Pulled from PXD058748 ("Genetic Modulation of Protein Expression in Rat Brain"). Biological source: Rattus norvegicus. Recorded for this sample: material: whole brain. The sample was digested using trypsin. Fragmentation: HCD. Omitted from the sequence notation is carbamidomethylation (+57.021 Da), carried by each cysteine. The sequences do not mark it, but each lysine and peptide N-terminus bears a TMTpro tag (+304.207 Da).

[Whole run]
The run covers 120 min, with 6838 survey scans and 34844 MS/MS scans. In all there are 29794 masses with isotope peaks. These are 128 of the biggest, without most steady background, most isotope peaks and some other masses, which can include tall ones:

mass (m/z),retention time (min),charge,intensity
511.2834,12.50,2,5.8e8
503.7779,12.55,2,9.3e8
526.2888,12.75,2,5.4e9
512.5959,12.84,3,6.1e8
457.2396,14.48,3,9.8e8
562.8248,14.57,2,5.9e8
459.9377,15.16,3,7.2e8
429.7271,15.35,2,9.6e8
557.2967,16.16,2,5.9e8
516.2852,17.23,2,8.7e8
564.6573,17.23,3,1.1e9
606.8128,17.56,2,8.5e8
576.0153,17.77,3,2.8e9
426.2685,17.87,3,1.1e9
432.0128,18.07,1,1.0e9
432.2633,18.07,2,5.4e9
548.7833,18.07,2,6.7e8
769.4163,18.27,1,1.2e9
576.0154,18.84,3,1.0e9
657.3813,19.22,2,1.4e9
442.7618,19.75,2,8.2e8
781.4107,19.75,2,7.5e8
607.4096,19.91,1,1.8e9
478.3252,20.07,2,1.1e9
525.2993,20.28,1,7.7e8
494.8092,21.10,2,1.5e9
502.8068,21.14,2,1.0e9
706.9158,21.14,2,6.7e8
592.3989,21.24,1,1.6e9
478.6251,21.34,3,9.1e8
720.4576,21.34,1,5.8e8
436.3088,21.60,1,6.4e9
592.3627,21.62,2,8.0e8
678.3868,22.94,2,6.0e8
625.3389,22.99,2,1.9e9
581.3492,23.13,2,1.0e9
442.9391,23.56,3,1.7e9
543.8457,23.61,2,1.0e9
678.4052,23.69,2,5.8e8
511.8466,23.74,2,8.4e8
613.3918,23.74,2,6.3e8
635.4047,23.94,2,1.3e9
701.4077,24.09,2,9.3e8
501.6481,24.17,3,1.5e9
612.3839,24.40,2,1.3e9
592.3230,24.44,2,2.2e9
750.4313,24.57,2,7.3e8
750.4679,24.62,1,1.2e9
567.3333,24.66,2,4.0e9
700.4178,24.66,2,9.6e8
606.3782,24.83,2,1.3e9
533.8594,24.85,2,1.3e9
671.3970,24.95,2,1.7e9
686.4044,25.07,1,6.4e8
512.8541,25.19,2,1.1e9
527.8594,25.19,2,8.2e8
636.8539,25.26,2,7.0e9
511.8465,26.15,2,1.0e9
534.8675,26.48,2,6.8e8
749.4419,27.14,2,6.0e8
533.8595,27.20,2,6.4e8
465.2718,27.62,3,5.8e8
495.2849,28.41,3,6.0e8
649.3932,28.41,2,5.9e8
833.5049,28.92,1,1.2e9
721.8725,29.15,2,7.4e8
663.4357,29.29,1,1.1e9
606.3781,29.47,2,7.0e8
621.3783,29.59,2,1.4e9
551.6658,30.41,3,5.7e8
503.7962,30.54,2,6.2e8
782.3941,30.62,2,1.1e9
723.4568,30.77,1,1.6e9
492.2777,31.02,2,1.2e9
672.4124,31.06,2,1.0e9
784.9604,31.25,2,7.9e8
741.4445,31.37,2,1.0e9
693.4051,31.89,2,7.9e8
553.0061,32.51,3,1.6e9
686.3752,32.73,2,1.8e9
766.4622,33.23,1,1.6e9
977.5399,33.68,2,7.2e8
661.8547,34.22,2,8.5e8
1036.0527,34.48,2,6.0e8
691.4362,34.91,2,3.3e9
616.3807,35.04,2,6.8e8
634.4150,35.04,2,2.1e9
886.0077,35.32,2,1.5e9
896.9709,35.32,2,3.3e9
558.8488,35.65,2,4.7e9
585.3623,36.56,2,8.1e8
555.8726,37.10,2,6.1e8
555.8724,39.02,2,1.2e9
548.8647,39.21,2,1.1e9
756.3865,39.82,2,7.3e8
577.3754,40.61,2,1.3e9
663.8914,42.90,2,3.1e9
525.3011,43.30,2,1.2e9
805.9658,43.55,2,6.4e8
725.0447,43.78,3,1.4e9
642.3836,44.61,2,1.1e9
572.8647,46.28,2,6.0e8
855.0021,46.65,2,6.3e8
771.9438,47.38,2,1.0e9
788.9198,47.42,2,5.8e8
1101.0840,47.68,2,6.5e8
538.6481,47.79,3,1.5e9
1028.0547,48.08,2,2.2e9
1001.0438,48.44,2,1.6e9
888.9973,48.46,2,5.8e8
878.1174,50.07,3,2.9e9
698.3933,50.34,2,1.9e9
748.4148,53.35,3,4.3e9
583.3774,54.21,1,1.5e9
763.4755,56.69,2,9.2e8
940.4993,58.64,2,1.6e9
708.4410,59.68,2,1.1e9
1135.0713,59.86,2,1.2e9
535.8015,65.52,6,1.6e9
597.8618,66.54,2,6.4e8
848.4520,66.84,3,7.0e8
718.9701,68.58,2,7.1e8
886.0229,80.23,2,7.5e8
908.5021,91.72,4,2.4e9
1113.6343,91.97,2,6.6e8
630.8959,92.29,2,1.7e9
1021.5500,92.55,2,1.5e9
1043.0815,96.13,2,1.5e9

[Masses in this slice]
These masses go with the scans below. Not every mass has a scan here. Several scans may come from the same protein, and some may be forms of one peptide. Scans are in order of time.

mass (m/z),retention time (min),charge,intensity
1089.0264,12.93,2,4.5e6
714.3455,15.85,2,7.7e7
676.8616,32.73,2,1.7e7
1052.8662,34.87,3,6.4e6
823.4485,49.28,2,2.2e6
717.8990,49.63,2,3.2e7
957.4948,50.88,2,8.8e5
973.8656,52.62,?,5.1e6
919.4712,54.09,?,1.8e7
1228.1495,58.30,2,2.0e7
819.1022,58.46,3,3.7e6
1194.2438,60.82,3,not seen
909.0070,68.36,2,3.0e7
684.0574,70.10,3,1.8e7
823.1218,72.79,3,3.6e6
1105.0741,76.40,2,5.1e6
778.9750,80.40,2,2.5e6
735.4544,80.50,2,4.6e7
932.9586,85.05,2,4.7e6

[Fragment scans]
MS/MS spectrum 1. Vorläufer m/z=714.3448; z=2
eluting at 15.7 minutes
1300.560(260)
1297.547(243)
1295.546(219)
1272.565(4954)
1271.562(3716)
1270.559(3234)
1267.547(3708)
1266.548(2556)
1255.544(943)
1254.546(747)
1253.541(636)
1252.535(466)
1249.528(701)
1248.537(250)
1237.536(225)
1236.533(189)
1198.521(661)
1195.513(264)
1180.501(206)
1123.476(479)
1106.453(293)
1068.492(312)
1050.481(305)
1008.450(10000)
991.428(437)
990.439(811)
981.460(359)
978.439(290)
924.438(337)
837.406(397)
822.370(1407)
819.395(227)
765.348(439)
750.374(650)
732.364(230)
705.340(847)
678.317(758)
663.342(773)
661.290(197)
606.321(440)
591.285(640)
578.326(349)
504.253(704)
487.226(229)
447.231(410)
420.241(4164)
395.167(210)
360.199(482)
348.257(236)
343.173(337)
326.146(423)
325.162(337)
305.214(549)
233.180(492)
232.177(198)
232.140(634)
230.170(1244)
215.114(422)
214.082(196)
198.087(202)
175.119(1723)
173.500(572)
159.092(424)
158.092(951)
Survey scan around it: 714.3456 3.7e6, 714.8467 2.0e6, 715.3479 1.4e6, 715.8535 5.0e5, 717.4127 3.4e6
Interpreted peaks:
1008.450: y10
420.241: b1
175.119: y1
822.370: y9
158.092: y1-NH3
705.340: p-H2O(2+)
990.439: y10-H2O
663.342: b3
678.317: y7
504.253: y5
750.374: b4
591.285: y6
232.140: y2
305.214: cleaved tag
360.199: y3
606.321: b2
765.348: y8
991.428: y10-NH3
159.092: imm W
215.114: y2-NH3
447.231: y4
837.406: b5
981.460: b7
578.326: a2
343.173: y3-NH3
924.438: b6
1068.492: b8
1050.481: b8-H2O
732.364: b4-H2O
487.226: y5-NH3
819.395: b5-H2O
661.290: y7-NH3
First choice: DWGSSSGSQGR
Certainty: firm, 99%

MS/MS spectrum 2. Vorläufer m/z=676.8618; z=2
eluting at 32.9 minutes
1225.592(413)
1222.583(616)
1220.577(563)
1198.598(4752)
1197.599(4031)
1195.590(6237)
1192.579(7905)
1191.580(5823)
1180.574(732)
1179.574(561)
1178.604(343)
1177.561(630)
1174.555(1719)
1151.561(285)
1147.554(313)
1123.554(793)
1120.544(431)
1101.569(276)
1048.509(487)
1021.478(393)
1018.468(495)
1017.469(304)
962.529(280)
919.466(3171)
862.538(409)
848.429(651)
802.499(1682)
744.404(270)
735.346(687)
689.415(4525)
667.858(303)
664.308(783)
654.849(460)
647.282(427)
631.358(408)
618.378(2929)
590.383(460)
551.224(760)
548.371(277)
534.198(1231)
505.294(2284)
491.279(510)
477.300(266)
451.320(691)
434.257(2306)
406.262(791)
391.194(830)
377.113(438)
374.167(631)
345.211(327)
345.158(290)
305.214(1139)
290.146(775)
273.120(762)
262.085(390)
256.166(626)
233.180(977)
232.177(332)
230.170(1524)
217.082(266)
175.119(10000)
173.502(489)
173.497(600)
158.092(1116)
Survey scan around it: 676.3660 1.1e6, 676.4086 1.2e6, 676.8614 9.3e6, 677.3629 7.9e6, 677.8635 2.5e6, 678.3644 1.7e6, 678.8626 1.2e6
Interpreted peaks:
175.119: y1
689.415: b4
919.466: y8
618.378: b3
434.257: b1
505.294: b2
802.499: b5
534.198: y4-NH3
305.214: cleaved tag
158.092: y1-NH3
391.194: y3
406.262: a1
664.308: y5
290.146: y2
273.120: y2-NH3
551.224: y4
735.346: y6
848.429: y7
374.167: y3-NH3
256.166: int ALA
590.383: a3
377.113: int CTD
647.282: y5-NH3
262.085: int CT
1178.604: b8
667.858: p-H2O(2+)
345.158: int ALC
962.529: b6
217.082: int TD
477.300: a2
First choice: EALALCTDR
Certainty: firm, 99%

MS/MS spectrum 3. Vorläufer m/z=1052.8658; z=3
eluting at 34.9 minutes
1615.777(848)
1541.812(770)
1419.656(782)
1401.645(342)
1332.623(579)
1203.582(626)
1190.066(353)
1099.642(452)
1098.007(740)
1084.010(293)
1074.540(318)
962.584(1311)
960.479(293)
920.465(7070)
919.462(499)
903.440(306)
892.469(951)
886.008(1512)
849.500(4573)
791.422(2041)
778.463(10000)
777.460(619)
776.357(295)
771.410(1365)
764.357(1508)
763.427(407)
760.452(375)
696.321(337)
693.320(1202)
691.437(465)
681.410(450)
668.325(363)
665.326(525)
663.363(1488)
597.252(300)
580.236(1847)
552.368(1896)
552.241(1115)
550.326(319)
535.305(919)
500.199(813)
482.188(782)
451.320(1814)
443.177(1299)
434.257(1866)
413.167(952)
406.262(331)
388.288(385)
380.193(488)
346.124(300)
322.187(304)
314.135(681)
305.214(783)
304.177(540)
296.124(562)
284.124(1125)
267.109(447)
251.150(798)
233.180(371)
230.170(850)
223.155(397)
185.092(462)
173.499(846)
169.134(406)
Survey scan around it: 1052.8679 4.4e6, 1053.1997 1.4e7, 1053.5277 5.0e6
Interpreted peaks:
778.463: y4
920.465: b5
849.500: y5
791.422: b4
552.368: y2
434.257: b1
580.236: int PSEEH
451.320: y1
663.363: b3
771.410: y11(2+)
962.584: y6
443.177: int EESP
693.320: int PSEEHL
284.124: int EPG
413.167: int EPGE
892.469: a5
535.305: b2
1615.777: b12
500.199: int PGEES
251.150: int HL
305.214: cleaved tag
1419.656: b10
1541.812: y11
1098.007: b17(2+)
314.135: int ESP
1203.582: b8
1332.623: b9
296.124: int ESP-H2O
380.193: int EHL
185.092: int SP
1099.642: y7
681.410: y3
267.109: int EH
763.427: a4
223.155: int HL-CO
760.452: y4-H2O
1190.066: b19(2+)
1401.645: b10-H2O
406.262: a1
550.326: y7(2+)
1074.540: b7
903.440: b5-NH3
322.187: int HLA
346.124: int EES
597.252: int PGEESP
First choice: ETQQEPGEESPVPSEEHLAPETK
Certainty: firm, 99%

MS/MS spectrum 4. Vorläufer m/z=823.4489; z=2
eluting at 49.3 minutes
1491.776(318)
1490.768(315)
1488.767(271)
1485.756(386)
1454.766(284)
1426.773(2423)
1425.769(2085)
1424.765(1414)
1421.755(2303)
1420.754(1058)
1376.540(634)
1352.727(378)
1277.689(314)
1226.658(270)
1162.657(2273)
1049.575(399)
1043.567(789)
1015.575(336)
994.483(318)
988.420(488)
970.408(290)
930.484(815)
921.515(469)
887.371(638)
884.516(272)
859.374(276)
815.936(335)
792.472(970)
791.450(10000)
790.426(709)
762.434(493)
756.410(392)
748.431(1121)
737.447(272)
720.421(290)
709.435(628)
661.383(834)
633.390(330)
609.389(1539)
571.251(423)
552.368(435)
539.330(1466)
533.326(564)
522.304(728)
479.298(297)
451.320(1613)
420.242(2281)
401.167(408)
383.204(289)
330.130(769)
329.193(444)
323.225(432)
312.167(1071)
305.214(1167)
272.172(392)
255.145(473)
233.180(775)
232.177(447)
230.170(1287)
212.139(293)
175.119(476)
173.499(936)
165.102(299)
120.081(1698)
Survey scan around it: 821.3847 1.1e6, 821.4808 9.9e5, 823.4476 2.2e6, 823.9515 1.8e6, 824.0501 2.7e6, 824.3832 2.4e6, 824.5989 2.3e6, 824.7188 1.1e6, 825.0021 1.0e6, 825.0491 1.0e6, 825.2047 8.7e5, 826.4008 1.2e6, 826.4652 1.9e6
Interpreted peaks:
791.450: p-CH4SO(2+)
420.242: b1
1162.657: y11-CH4SO
539.330: y5
305.214: cleaved tag
312.167: y3-NH3
792.472: y8-CH4SO
661.383: b3
930.484: b6-CH4SO
1043.567: b7-CH4SO
522.304: y5-NH3
790.426: b4
709.435: y7
533.326: b2
762.434: a4
175.119: y1
255.145: y2-NH3
921.515: y9-CH4SO
329.193: y3
1049.575: y10-CH4SO
272.172: y2
633.390: a3
994.483: b6
1226.658: y11
First choice: DLQEM[Oxidation]GIPLGPR
Certainty: firm, 99%

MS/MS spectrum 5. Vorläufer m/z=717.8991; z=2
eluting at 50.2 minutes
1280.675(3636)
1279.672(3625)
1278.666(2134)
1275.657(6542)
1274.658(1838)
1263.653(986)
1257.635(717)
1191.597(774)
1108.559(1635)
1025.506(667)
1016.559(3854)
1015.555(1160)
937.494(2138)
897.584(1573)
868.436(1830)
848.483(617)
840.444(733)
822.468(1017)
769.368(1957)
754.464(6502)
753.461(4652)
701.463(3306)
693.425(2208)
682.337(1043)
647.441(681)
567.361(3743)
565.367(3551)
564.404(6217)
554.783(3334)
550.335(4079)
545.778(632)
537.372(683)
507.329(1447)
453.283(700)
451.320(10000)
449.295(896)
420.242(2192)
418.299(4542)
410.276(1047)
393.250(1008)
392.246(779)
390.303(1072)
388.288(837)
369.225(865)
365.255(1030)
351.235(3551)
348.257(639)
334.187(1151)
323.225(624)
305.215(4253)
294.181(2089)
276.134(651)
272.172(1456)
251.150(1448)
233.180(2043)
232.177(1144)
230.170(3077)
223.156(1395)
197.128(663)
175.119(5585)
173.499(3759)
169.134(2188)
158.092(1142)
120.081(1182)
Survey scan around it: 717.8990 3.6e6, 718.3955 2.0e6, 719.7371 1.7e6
Interpreted peaks:
175.119: y1
753.461: y7
305.215: cleaved tag
550.335: y5-NH3
567.361: y5
420.242: b1
294.181: int VPP
769.368: b4
868.436: b5
120.081: imm F
1015.555: y9
158.092: y1-NH3
682.337: b3
393.250: int VPPV
392.246: a1
840.444: a5
453.283: y4-NH3
First choice: DFDSVPPVVR
Certainty: firm, 99%
Likely co-fragmented peptide: LFQEDNGM[Oxidation]PVHLK (3+), giving y1 451.320, y2 564.404, b2 565.367, b3 693.425, y3 701.463, b4 822.468, y5 897.584, b5 937.494, b7 1108.559

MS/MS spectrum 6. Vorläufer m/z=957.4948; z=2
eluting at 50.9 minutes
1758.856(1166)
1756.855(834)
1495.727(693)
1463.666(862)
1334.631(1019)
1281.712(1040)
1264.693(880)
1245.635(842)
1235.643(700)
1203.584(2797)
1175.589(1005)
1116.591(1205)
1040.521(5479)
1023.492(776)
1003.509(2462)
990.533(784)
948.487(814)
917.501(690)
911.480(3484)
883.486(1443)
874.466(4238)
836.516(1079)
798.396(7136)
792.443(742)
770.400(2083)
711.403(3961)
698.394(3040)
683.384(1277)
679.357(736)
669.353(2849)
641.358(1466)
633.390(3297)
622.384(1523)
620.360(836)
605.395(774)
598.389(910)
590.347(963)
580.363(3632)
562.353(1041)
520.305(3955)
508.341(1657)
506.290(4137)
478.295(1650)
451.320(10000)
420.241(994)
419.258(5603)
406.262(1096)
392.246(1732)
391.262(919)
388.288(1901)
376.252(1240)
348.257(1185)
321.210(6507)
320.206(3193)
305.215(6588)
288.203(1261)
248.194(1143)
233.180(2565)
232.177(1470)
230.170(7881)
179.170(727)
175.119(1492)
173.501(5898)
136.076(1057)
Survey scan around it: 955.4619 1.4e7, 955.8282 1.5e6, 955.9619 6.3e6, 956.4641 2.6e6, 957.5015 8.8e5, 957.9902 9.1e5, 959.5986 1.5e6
Interpreted peaks:
451.320: y1
798.396: b4
305.215: cleaved tag
419.258: b1
1040.521: b6
874.466: y4
506.290: b2
711.403: y3
580.363: y2
911.480: b5
669.353: b3
1203.584: b7
1003.509: y5
770.400: a4
478.295: a2
641.358: a3
883.486: a5
1116.591: y6
136.076: imm Y
562.353: y2-H2O
1334.631: b8
1175.589: a7
391.262: a1
1463.666: b9
1245.635: y7
948.487: p-H2O(2+)
1023.492: b6-NH3
1495.727: y9
First choice: NSYEIEYMEK
Certainty: firm, 99%

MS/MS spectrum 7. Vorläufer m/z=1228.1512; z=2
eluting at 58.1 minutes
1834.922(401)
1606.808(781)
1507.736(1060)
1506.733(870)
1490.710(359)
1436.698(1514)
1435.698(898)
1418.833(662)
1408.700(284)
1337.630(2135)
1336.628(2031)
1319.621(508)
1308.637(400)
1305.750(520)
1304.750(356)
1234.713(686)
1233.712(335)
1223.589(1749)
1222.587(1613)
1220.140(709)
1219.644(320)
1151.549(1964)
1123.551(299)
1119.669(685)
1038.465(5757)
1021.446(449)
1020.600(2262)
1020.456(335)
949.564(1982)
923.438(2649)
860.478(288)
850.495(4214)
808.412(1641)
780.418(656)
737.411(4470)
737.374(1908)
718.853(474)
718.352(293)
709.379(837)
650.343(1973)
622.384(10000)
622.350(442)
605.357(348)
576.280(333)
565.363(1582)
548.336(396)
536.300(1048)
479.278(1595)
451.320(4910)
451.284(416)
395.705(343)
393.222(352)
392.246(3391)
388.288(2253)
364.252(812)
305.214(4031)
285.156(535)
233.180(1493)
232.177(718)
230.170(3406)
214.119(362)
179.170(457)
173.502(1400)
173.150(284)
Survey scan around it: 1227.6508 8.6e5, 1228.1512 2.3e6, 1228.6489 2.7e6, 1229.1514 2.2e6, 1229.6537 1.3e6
Interpreted peaks:
622.384: y3
1038.465: b8
451.320: y1
737.411: y4
850.495: y5
305.214: cleaved tag
392.246: b1
923.438: b7
1020.600: y7
1337.630: b11 M+1
1336.628: b11
949.564: y6
650.343: b4
1151.549: b9
737.374: b5
1223.589: b10 M+1
808.412: b6
1222.587: b10
479.278: b2
565.363: y2
1436.698: b12 M+1
1507.736: b13 M+1
536.300: b3
1435.698: b12
1506.733: b13
709.379: a5
364.252: a1
1220.140: p-NH3(2+) M+1
1119.669: y8
780.418: a6
285.156: int ANV
1305.750: y10 M+1
1021.446: b8-NH3
622.350: a4
451.284: a2
1308.637: a11
548.336: y2-NH3
214.119: int NV
1304.750: y10
605.357: y3-NH3
1233.712: y9
1020.456: b8-H2O
1219.644: p-NH3(2+)
1123.551: a9
First choice: SSGNSADDLANVAVIDGNK
Certainty: firm, 99%

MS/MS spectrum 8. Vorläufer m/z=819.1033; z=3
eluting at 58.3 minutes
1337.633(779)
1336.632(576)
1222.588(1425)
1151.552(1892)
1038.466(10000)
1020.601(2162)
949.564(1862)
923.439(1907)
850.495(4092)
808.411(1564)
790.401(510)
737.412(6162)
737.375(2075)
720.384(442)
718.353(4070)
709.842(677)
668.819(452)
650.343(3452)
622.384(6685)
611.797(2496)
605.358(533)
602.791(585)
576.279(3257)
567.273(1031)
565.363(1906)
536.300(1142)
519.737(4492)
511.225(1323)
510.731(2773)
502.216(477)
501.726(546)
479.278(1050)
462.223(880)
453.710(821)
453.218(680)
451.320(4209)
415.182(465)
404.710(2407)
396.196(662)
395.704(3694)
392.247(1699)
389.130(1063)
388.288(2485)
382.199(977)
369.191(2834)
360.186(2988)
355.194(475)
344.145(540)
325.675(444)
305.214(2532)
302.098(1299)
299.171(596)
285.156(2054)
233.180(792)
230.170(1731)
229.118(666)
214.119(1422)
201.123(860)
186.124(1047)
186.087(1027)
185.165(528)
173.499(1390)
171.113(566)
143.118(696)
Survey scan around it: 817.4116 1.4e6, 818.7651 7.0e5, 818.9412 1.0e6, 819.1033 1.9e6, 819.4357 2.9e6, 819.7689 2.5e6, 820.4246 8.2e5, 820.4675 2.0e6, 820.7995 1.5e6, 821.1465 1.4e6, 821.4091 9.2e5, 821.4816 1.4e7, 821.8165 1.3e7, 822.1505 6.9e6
Same neutral mass as scan 7, in a different charge state and at about the same time. Shared peaks include scan 7's b11, y1, y2, y3, y4, y5, y6 and y7.
Interpreted peaks:
1038.466: b8
622.384: y3
737.412: y4
451.320: y1
850.495: y5
650.343: b4
305.214: cleaved tag
1020.601: y7
737.375: b5
285.156: int ANV
923.439: b7
565.363: y2
1151.552: b9
949.564: y6
392.247: b1
808.411: b6
1222.588: b10
214.119: int NV
302.098: int ADD
536.300: b3
389.130: int SADD
479.278: b2
186.124: int NV-CO
186.087: int AN
201.123: int DL-CO
1337.633: b11 M+1
143.118: int VA-CO
229.118: int DL
299.171: int LAN
1336.632: b11
171.113: int VA
344.145: int DDL
605.358: y3-NH3
790.401: b6-H2O
415.182: int ADDL
720.384: y4-NH3
First choice: SSGNSADDLANVAVIDGNK
Certainty: firm, 99%

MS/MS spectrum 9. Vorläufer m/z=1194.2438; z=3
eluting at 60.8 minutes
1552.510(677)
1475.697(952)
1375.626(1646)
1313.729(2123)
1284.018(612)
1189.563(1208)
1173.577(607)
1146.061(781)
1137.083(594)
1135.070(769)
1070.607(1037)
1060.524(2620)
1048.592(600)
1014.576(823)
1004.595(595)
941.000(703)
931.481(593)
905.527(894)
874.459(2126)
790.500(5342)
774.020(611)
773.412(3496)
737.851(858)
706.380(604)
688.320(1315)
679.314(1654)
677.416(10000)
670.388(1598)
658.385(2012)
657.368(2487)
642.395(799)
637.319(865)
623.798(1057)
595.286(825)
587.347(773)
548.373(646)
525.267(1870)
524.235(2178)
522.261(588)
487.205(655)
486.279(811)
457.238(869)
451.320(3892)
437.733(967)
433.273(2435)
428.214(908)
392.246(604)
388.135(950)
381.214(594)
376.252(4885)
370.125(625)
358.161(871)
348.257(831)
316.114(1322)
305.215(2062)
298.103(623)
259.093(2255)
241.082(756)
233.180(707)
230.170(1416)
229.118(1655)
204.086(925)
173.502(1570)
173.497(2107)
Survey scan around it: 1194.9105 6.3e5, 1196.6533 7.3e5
Interpreted peaks:
677.416: y3
790.500: y4
376.252: b1
451.320: y1
773.412: b6
1060.524: b9
433.273: b2
259.093: int EE
874.459: b7
1313.729: y9-CH4SO
305.215: cleaved tag
658.385: b5
229.118: int EV
1375.626: b12
316.114: int GEE
1189.563: b10
388.135: int EEE
905.527: y5
358.161: int EVE
348.257: a1
587.347: b4
241.082: int EE-H2O
487.205: int EVEE
370.125: int EEE-H2O
298.103: int GEE-H2O
1004.595: y6
931.481: b8
First choice: AGPGADTGEEGEVEEEVENPEM[Oxidation]VDLPEK
Certainty: good, 90%

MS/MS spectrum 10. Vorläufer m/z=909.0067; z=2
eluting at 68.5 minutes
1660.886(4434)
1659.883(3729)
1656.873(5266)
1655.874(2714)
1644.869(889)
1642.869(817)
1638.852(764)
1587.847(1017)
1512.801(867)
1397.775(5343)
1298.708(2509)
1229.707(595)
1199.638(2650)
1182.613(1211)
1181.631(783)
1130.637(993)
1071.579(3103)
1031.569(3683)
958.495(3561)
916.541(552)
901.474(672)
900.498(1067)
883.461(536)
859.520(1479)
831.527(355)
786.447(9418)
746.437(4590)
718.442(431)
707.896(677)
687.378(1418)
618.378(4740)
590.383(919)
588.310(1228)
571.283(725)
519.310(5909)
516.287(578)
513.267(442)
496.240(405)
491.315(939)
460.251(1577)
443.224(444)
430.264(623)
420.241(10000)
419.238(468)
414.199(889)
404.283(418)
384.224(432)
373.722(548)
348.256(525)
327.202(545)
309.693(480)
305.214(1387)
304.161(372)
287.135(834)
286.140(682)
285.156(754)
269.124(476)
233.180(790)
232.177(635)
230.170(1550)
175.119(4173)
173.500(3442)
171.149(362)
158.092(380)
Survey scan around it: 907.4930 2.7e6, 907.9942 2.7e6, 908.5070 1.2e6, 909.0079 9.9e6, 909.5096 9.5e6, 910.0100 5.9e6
Interpreted peaks:
420.241: b1
786.447: y7
519.310: b2
1397.775: y13
618.378: b3
746.437: b4
175.119: y1
1031.569: b7
958.495: y9
1071.579: y10
1199.638: y11
1298.708: y12
460.251: y4
859.520: b5
687.378: y6
305.214: cleaved tag
588.310: y5
1182.613: y11-NH3
900.498: p-NH3(2+)
1130.637: b8
491.315: a2
590.383: a3
414.199: int QLGD
287.135: y2-NH3
1181.631: y11-H2O
285.156: int VQG
571.283: y5-NH3
286.140: int LGD
901.474: y8
1229.707: b9
916.541: b6
327.202: int VVQ
883.461: y8-H2O
443.224: y4-NH3
384.224: int VVQG
718.442: a4
158.092: y1-NH3
304.161: y2
831.527: a5
First choice: DVVQLGDVVQGVER
Certainty: firm, 99%

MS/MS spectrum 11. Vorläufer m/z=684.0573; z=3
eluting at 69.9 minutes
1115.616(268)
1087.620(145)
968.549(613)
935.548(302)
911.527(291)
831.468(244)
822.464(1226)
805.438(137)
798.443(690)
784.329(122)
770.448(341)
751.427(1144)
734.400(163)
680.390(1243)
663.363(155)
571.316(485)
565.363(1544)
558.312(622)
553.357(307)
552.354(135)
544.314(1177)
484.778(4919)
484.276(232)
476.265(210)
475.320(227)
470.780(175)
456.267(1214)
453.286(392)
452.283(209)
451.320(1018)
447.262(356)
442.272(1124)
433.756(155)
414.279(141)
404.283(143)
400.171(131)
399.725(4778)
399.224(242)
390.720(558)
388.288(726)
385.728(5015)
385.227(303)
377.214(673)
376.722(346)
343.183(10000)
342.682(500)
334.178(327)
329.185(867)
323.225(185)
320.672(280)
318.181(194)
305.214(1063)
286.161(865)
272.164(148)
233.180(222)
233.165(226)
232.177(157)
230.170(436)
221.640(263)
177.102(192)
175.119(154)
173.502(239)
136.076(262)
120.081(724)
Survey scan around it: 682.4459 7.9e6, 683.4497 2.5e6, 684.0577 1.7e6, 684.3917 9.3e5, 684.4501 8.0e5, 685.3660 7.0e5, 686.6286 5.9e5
Interpreted peaks:
343.183: b3(2+)
484.778: b6(2+)
399.725: b4(2+)
565.363: y2
680.390: y3
822.464: y5
456.267: b5(2+)
751.427: y4
442.272: b1
305.214: cleaved tag
451.320: y1
286.161: b2(2+)
120.081: imm F
798.443: b4
558.312: b7(2+)
968.549: b6
390.720: b4-H2O(2+)
571.316: b2
447.262: b5-H2O(2+)
770.448: a4
334.178: b3-H2O(2+)
935.548: y6
911.527: b5
1115.616: b7
221.640: b1(2+)
476.265: b6-NH3(2+)
318.181: int LGF
734.400: y4-NH3
663.363: y3-NH3
1087.620: a7
414.279: a1
805.438: y5-NH3
First choice: HENILGFIAADNK
Certainty: firm, 99%

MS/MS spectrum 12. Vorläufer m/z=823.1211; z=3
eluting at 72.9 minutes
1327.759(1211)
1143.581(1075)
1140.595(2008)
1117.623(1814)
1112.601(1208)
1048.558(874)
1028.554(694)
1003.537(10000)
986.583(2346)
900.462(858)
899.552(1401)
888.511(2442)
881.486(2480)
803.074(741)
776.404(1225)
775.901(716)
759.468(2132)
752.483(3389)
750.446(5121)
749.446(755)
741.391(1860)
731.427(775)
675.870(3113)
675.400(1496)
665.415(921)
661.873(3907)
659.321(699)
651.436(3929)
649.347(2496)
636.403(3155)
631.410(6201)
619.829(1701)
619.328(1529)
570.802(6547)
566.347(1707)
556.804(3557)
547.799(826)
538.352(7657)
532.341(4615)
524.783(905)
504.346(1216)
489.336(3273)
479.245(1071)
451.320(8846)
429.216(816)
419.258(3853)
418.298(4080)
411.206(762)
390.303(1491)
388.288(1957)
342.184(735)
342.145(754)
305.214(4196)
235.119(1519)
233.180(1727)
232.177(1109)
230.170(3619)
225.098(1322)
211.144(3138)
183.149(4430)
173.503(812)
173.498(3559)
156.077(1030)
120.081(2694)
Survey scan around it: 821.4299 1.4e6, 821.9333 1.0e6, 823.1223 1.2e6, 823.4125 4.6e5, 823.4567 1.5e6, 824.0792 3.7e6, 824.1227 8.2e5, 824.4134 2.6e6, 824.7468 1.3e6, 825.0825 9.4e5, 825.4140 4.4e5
Interpreted peaks:
1003.537: b6
451.320: y1
538.352: y2
570.802: b7(2+)
631.410: b3
532.341: b2
183.149: int PI-CO
305.214: cleaved tag
651.436: y3
419.258: b1
752.483: y4
211.144: int PI
675.870: b9(2+)
120.081: imm F
888.511: b5
986.583: y6
759.468: b4
1140.595: b7
741.391: b10(2+)
1117.623: y7
619.829: b8(2+) M+1
619.328: b8(2+)
235.119: int HP
899.552: y5
776.404: b11-H2O(2+) M+1
504.346: a2
1327.759: y9
1112.601: a7
479.245: int HPIM
429.216: int PIMS
342.184: int PIM
775.901: b11-H2O(2+)
First choice: NIVQEDHPIMSFTISK
Certainty: firm, 99%

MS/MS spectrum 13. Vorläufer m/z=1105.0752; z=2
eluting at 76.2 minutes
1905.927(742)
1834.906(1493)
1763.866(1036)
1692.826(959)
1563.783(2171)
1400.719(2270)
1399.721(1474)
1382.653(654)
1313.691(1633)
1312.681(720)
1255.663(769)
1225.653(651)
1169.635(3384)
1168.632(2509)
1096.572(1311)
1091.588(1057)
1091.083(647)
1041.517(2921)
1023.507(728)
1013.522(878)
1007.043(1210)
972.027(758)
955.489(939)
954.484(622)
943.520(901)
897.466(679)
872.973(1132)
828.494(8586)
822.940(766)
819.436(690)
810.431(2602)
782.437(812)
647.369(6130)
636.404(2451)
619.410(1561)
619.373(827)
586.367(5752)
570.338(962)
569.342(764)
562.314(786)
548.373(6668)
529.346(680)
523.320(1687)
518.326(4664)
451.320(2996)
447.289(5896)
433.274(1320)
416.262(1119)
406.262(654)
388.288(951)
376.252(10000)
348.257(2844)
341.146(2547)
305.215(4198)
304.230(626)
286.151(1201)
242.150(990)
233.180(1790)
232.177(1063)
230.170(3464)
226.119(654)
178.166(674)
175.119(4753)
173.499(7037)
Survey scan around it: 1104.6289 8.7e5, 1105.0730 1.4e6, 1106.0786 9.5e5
Interpreted peaks:
376.252: b1
828.494: y7
647.369: b4
447.289: b2
586.367: y5
175.119: y1
518.326: b3
305.215: cleaved tag
1169.635: y11 M+1
1041.517: b8
348.257: a1
810.431: b5
341.146: int PGAD
1168.632: y11
1400.719: y14 M+1
1399.721: y14
1096.572: p-NH3(2+)
286.151: y2-NH3
416.262: y3
242.150: int LQ
943.520: y8
1013.522: a8
619.373: a4
782.437: a5
1255.663: y12
569.342: y5-NH3
1023.507: b8-H2O
1312.681: y13
529.346: y4
897.466: b6
226.119: int PGA
954.484: b7
First choice: AAAEYSGSPGADLEGLLQR
Certainty: firm, 99%

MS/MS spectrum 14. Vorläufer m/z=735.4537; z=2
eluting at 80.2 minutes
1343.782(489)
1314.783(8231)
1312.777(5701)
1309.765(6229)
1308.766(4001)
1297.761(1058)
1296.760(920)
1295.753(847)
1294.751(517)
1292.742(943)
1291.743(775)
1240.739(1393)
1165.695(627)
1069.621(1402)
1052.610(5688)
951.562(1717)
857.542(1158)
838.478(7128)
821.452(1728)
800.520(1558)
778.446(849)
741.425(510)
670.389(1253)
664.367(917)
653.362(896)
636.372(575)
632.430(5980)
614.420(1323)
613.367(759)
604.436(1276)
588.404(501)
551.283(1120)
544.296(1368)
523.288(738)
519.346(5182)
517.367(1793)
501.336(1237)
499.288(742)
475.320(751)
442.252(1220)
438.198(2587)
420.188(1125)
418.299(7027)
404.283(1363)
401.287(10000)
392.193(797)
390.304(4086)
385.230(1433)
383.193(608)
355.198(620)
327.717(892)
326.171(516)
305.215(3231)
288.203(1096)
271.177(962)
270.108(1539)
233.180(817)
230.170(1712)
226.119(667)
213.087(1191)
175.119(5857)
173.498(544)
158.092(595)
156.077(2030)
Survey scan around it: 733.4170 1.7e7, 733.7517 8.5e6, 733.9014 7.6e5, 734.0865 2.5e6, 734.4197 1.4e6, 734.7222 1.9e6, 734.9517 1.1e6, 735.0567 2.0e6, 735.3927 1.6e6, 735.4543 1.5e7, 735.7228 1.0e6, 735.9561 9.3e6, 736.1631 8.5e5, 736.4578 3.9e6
Interpreted peaks:
401.287: y3
838.478: y8
418.299: b1
632.430: b3
175.119: y1
1052.610: y10
519.346: b2
390.304: a1
305.215: cleaved tag
438.198: int PAGPD
821.452: y8-NH3
951.562: y9
800.520: b5
270.108: int GPD
1069.621: b8
614.420: b3-H2O
604.436: a3
670.389: y6
501.336: b2-H2O
213.087: int PD
857.542: b6
551.283: int PAGPDI
288.203: y2
271.177: y2-NH3
653.362: y6-NH3
613.367: y5
499.288: y4-NH3
226.119: int PAG
383.193: int GPDI
158.092: y1-NH3
326.171: int PDI
741.425: y7
First choice: ITLPAGPDILR
Certainty: firm, 99%

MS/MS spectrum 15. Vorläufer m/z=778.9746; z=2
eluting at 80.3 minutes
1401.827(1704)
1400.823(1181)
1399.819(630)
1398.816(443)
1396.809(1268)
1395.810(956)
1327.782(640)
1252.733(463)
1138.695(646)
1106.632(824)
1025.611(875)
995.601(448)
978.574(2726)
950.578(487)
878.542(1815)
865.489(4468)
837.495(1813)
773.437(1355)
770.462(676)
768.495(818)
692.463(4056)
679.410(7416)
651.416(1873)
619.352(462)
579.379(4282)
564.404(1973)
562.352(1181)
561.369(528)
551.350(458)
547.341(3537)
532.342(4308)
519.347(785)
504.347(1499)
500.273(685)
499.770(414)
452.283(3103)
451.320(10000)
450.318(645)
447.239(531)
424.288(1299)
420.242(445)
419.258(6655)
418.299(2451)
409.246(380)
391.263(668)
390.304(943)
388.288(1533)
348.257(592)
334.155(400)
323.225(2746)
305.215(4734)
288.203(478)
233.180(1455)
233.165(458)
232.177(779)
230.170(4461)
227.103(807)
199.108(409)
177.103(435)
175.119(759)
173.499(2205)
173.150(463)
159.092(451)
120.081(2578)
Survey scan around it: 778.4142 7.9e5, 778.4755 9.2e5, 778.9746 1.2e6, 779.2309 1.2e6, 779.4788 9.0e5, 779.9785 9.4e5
Interpreted peaks:
451.320: y1
679.410: b3
419.258: b1
305.215: cleaved tag
865.489: b4
532.342: b2
579.379: y2
692.463: y3
978.574: b5
120.081: imm F
651.416: a3
878.542: y4
837.495: a4
504.347: a2
562.352: y2-NH3
1025.611: y5
1106.632: b6
770.462: p-NH3(2+)
391.263: a1
1138.695: y6
447.239: int LFW
561.369: y2-H2O
950.578: a5
159.092: imm W
334.155: int FW
First choice: NLFWIQK
Certainty: firm, 99%

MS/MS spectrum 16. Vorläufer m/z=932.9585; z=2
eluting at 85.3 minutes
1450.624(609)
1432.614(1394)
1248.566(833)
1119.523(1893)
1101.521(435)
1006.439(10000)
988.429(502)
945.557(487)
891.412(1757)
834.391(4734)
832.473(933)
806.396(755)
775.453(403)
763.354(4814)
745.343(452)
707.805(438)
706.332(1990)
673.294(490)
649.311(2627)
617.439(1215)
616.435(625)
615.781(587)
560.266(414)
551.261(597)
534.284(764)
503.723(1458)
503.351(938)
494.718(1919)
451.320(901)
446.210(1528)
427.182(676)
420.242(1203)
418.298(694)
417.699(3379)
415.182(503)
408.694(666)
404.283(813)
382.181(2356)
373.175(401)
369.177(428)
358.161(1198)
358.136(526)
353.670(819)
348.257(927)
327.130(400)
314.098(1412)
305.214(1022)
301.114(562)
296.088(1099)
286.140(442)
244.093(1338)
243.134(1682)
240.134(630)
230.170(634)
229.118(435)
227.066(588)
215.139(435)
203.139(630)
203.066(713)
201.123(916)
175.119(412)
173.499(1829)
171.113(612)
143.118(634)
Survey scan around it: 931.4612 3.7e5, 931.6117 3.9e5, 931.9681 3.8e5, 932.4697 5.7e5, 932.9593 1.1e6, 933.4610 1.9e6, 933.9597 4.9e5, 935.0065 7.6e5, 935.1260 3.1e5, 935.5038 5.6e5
Interpreted peaks:
1006.439: b8
763.354: b5
834.391: b6
649.311: b3
706.332: b4
1119.523: b9
891.412: b7
243.134: int LE
1432.614: b12-H2O
244.093: int AGD
420.242: b1
358.161: int DLE
305.214: cleaved tag
201.123: int SL
1248.566: b10
534.284: b2
806.396: a6
203.066: int DS
143.118: int VA-CO
203.139: y2
171.113: int VA
1450.624: b12
301.114: int DGGA
415.182: int GDLE
988.429: b8-H2O
745.343: b5-H2O
286.140: int GDL
1101.521: b9-H2O
215.139: int LE-CO
229.118: int DL
First choice: DNDGGAGDLEDSLVAL
Certainty: firm, 99%

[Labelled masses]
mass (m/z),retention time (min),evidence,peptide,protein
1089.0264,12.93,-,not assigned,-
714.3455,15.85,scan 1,DWGSSSGSQGR,Dlg4
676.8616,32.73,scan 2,EALALCTDR,Ddhd2
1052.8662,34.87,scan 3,ETQQEPGEESPVPSEEHLAPETK,Tacc2
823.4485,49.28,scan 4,DLQEM[Oxidation]GIPLGPR,Ddhd2
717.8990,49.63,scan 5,DFDSVPPVVR,C3
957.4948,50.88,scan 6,NSYEIEYMEK,Tacc2
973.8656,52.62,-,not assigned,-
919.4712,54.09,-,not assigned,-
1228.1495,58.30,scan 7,SSGNSADDLANVAVIDGNK,Elp1
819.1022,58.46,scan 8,SSGNSADDLANVAVIDGNK,Elp1
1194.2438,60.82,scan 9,AGPGADTGEEGEVEEEVENPEM[Oxidation]VDLPEK,Mta1
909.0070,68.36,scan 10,DVVQLGDVVQGVER,Sirt3
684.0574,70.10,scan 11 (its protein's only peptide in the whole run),HENILGFIAADNK,Tgfbr1 (or a close relative) (rests on one peptide)
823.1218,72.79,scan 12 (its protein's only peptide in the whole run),NIVQEDHPIMSFTISK,Wdr26 (rests on one peptide)
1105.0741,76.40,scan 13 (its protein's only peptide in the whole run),AAAEYSGSPGADLEGLLQR,Ogfod2 (rests on one peptide)
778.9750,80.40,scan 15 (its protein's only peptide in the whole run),NLFWIQK,Pter (rests on one peptide)
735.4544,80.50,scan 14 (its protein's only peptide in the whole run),ITLPAGPDILR,Mal2 (rests on one peptide)
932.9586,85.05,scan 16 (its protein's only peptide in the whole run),DNDGGAGDLEDSLVAL,Ppm1b (rests on one peptide)

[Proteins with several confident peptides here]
- Scans 2 and 4: 2 peptides of DDHD domain containing 2 (Ddhd2, D3ZJ91). These scans cover residues 414-434 of its 699 residues.
- Scans 3 and 6: 2 peptides of Transforming, acidic coiled-coil containing protein 2 (Tacc2, A0A0G2K598). These scans cover residues 2051-2073 and 2447-2456 of its 2874 residues.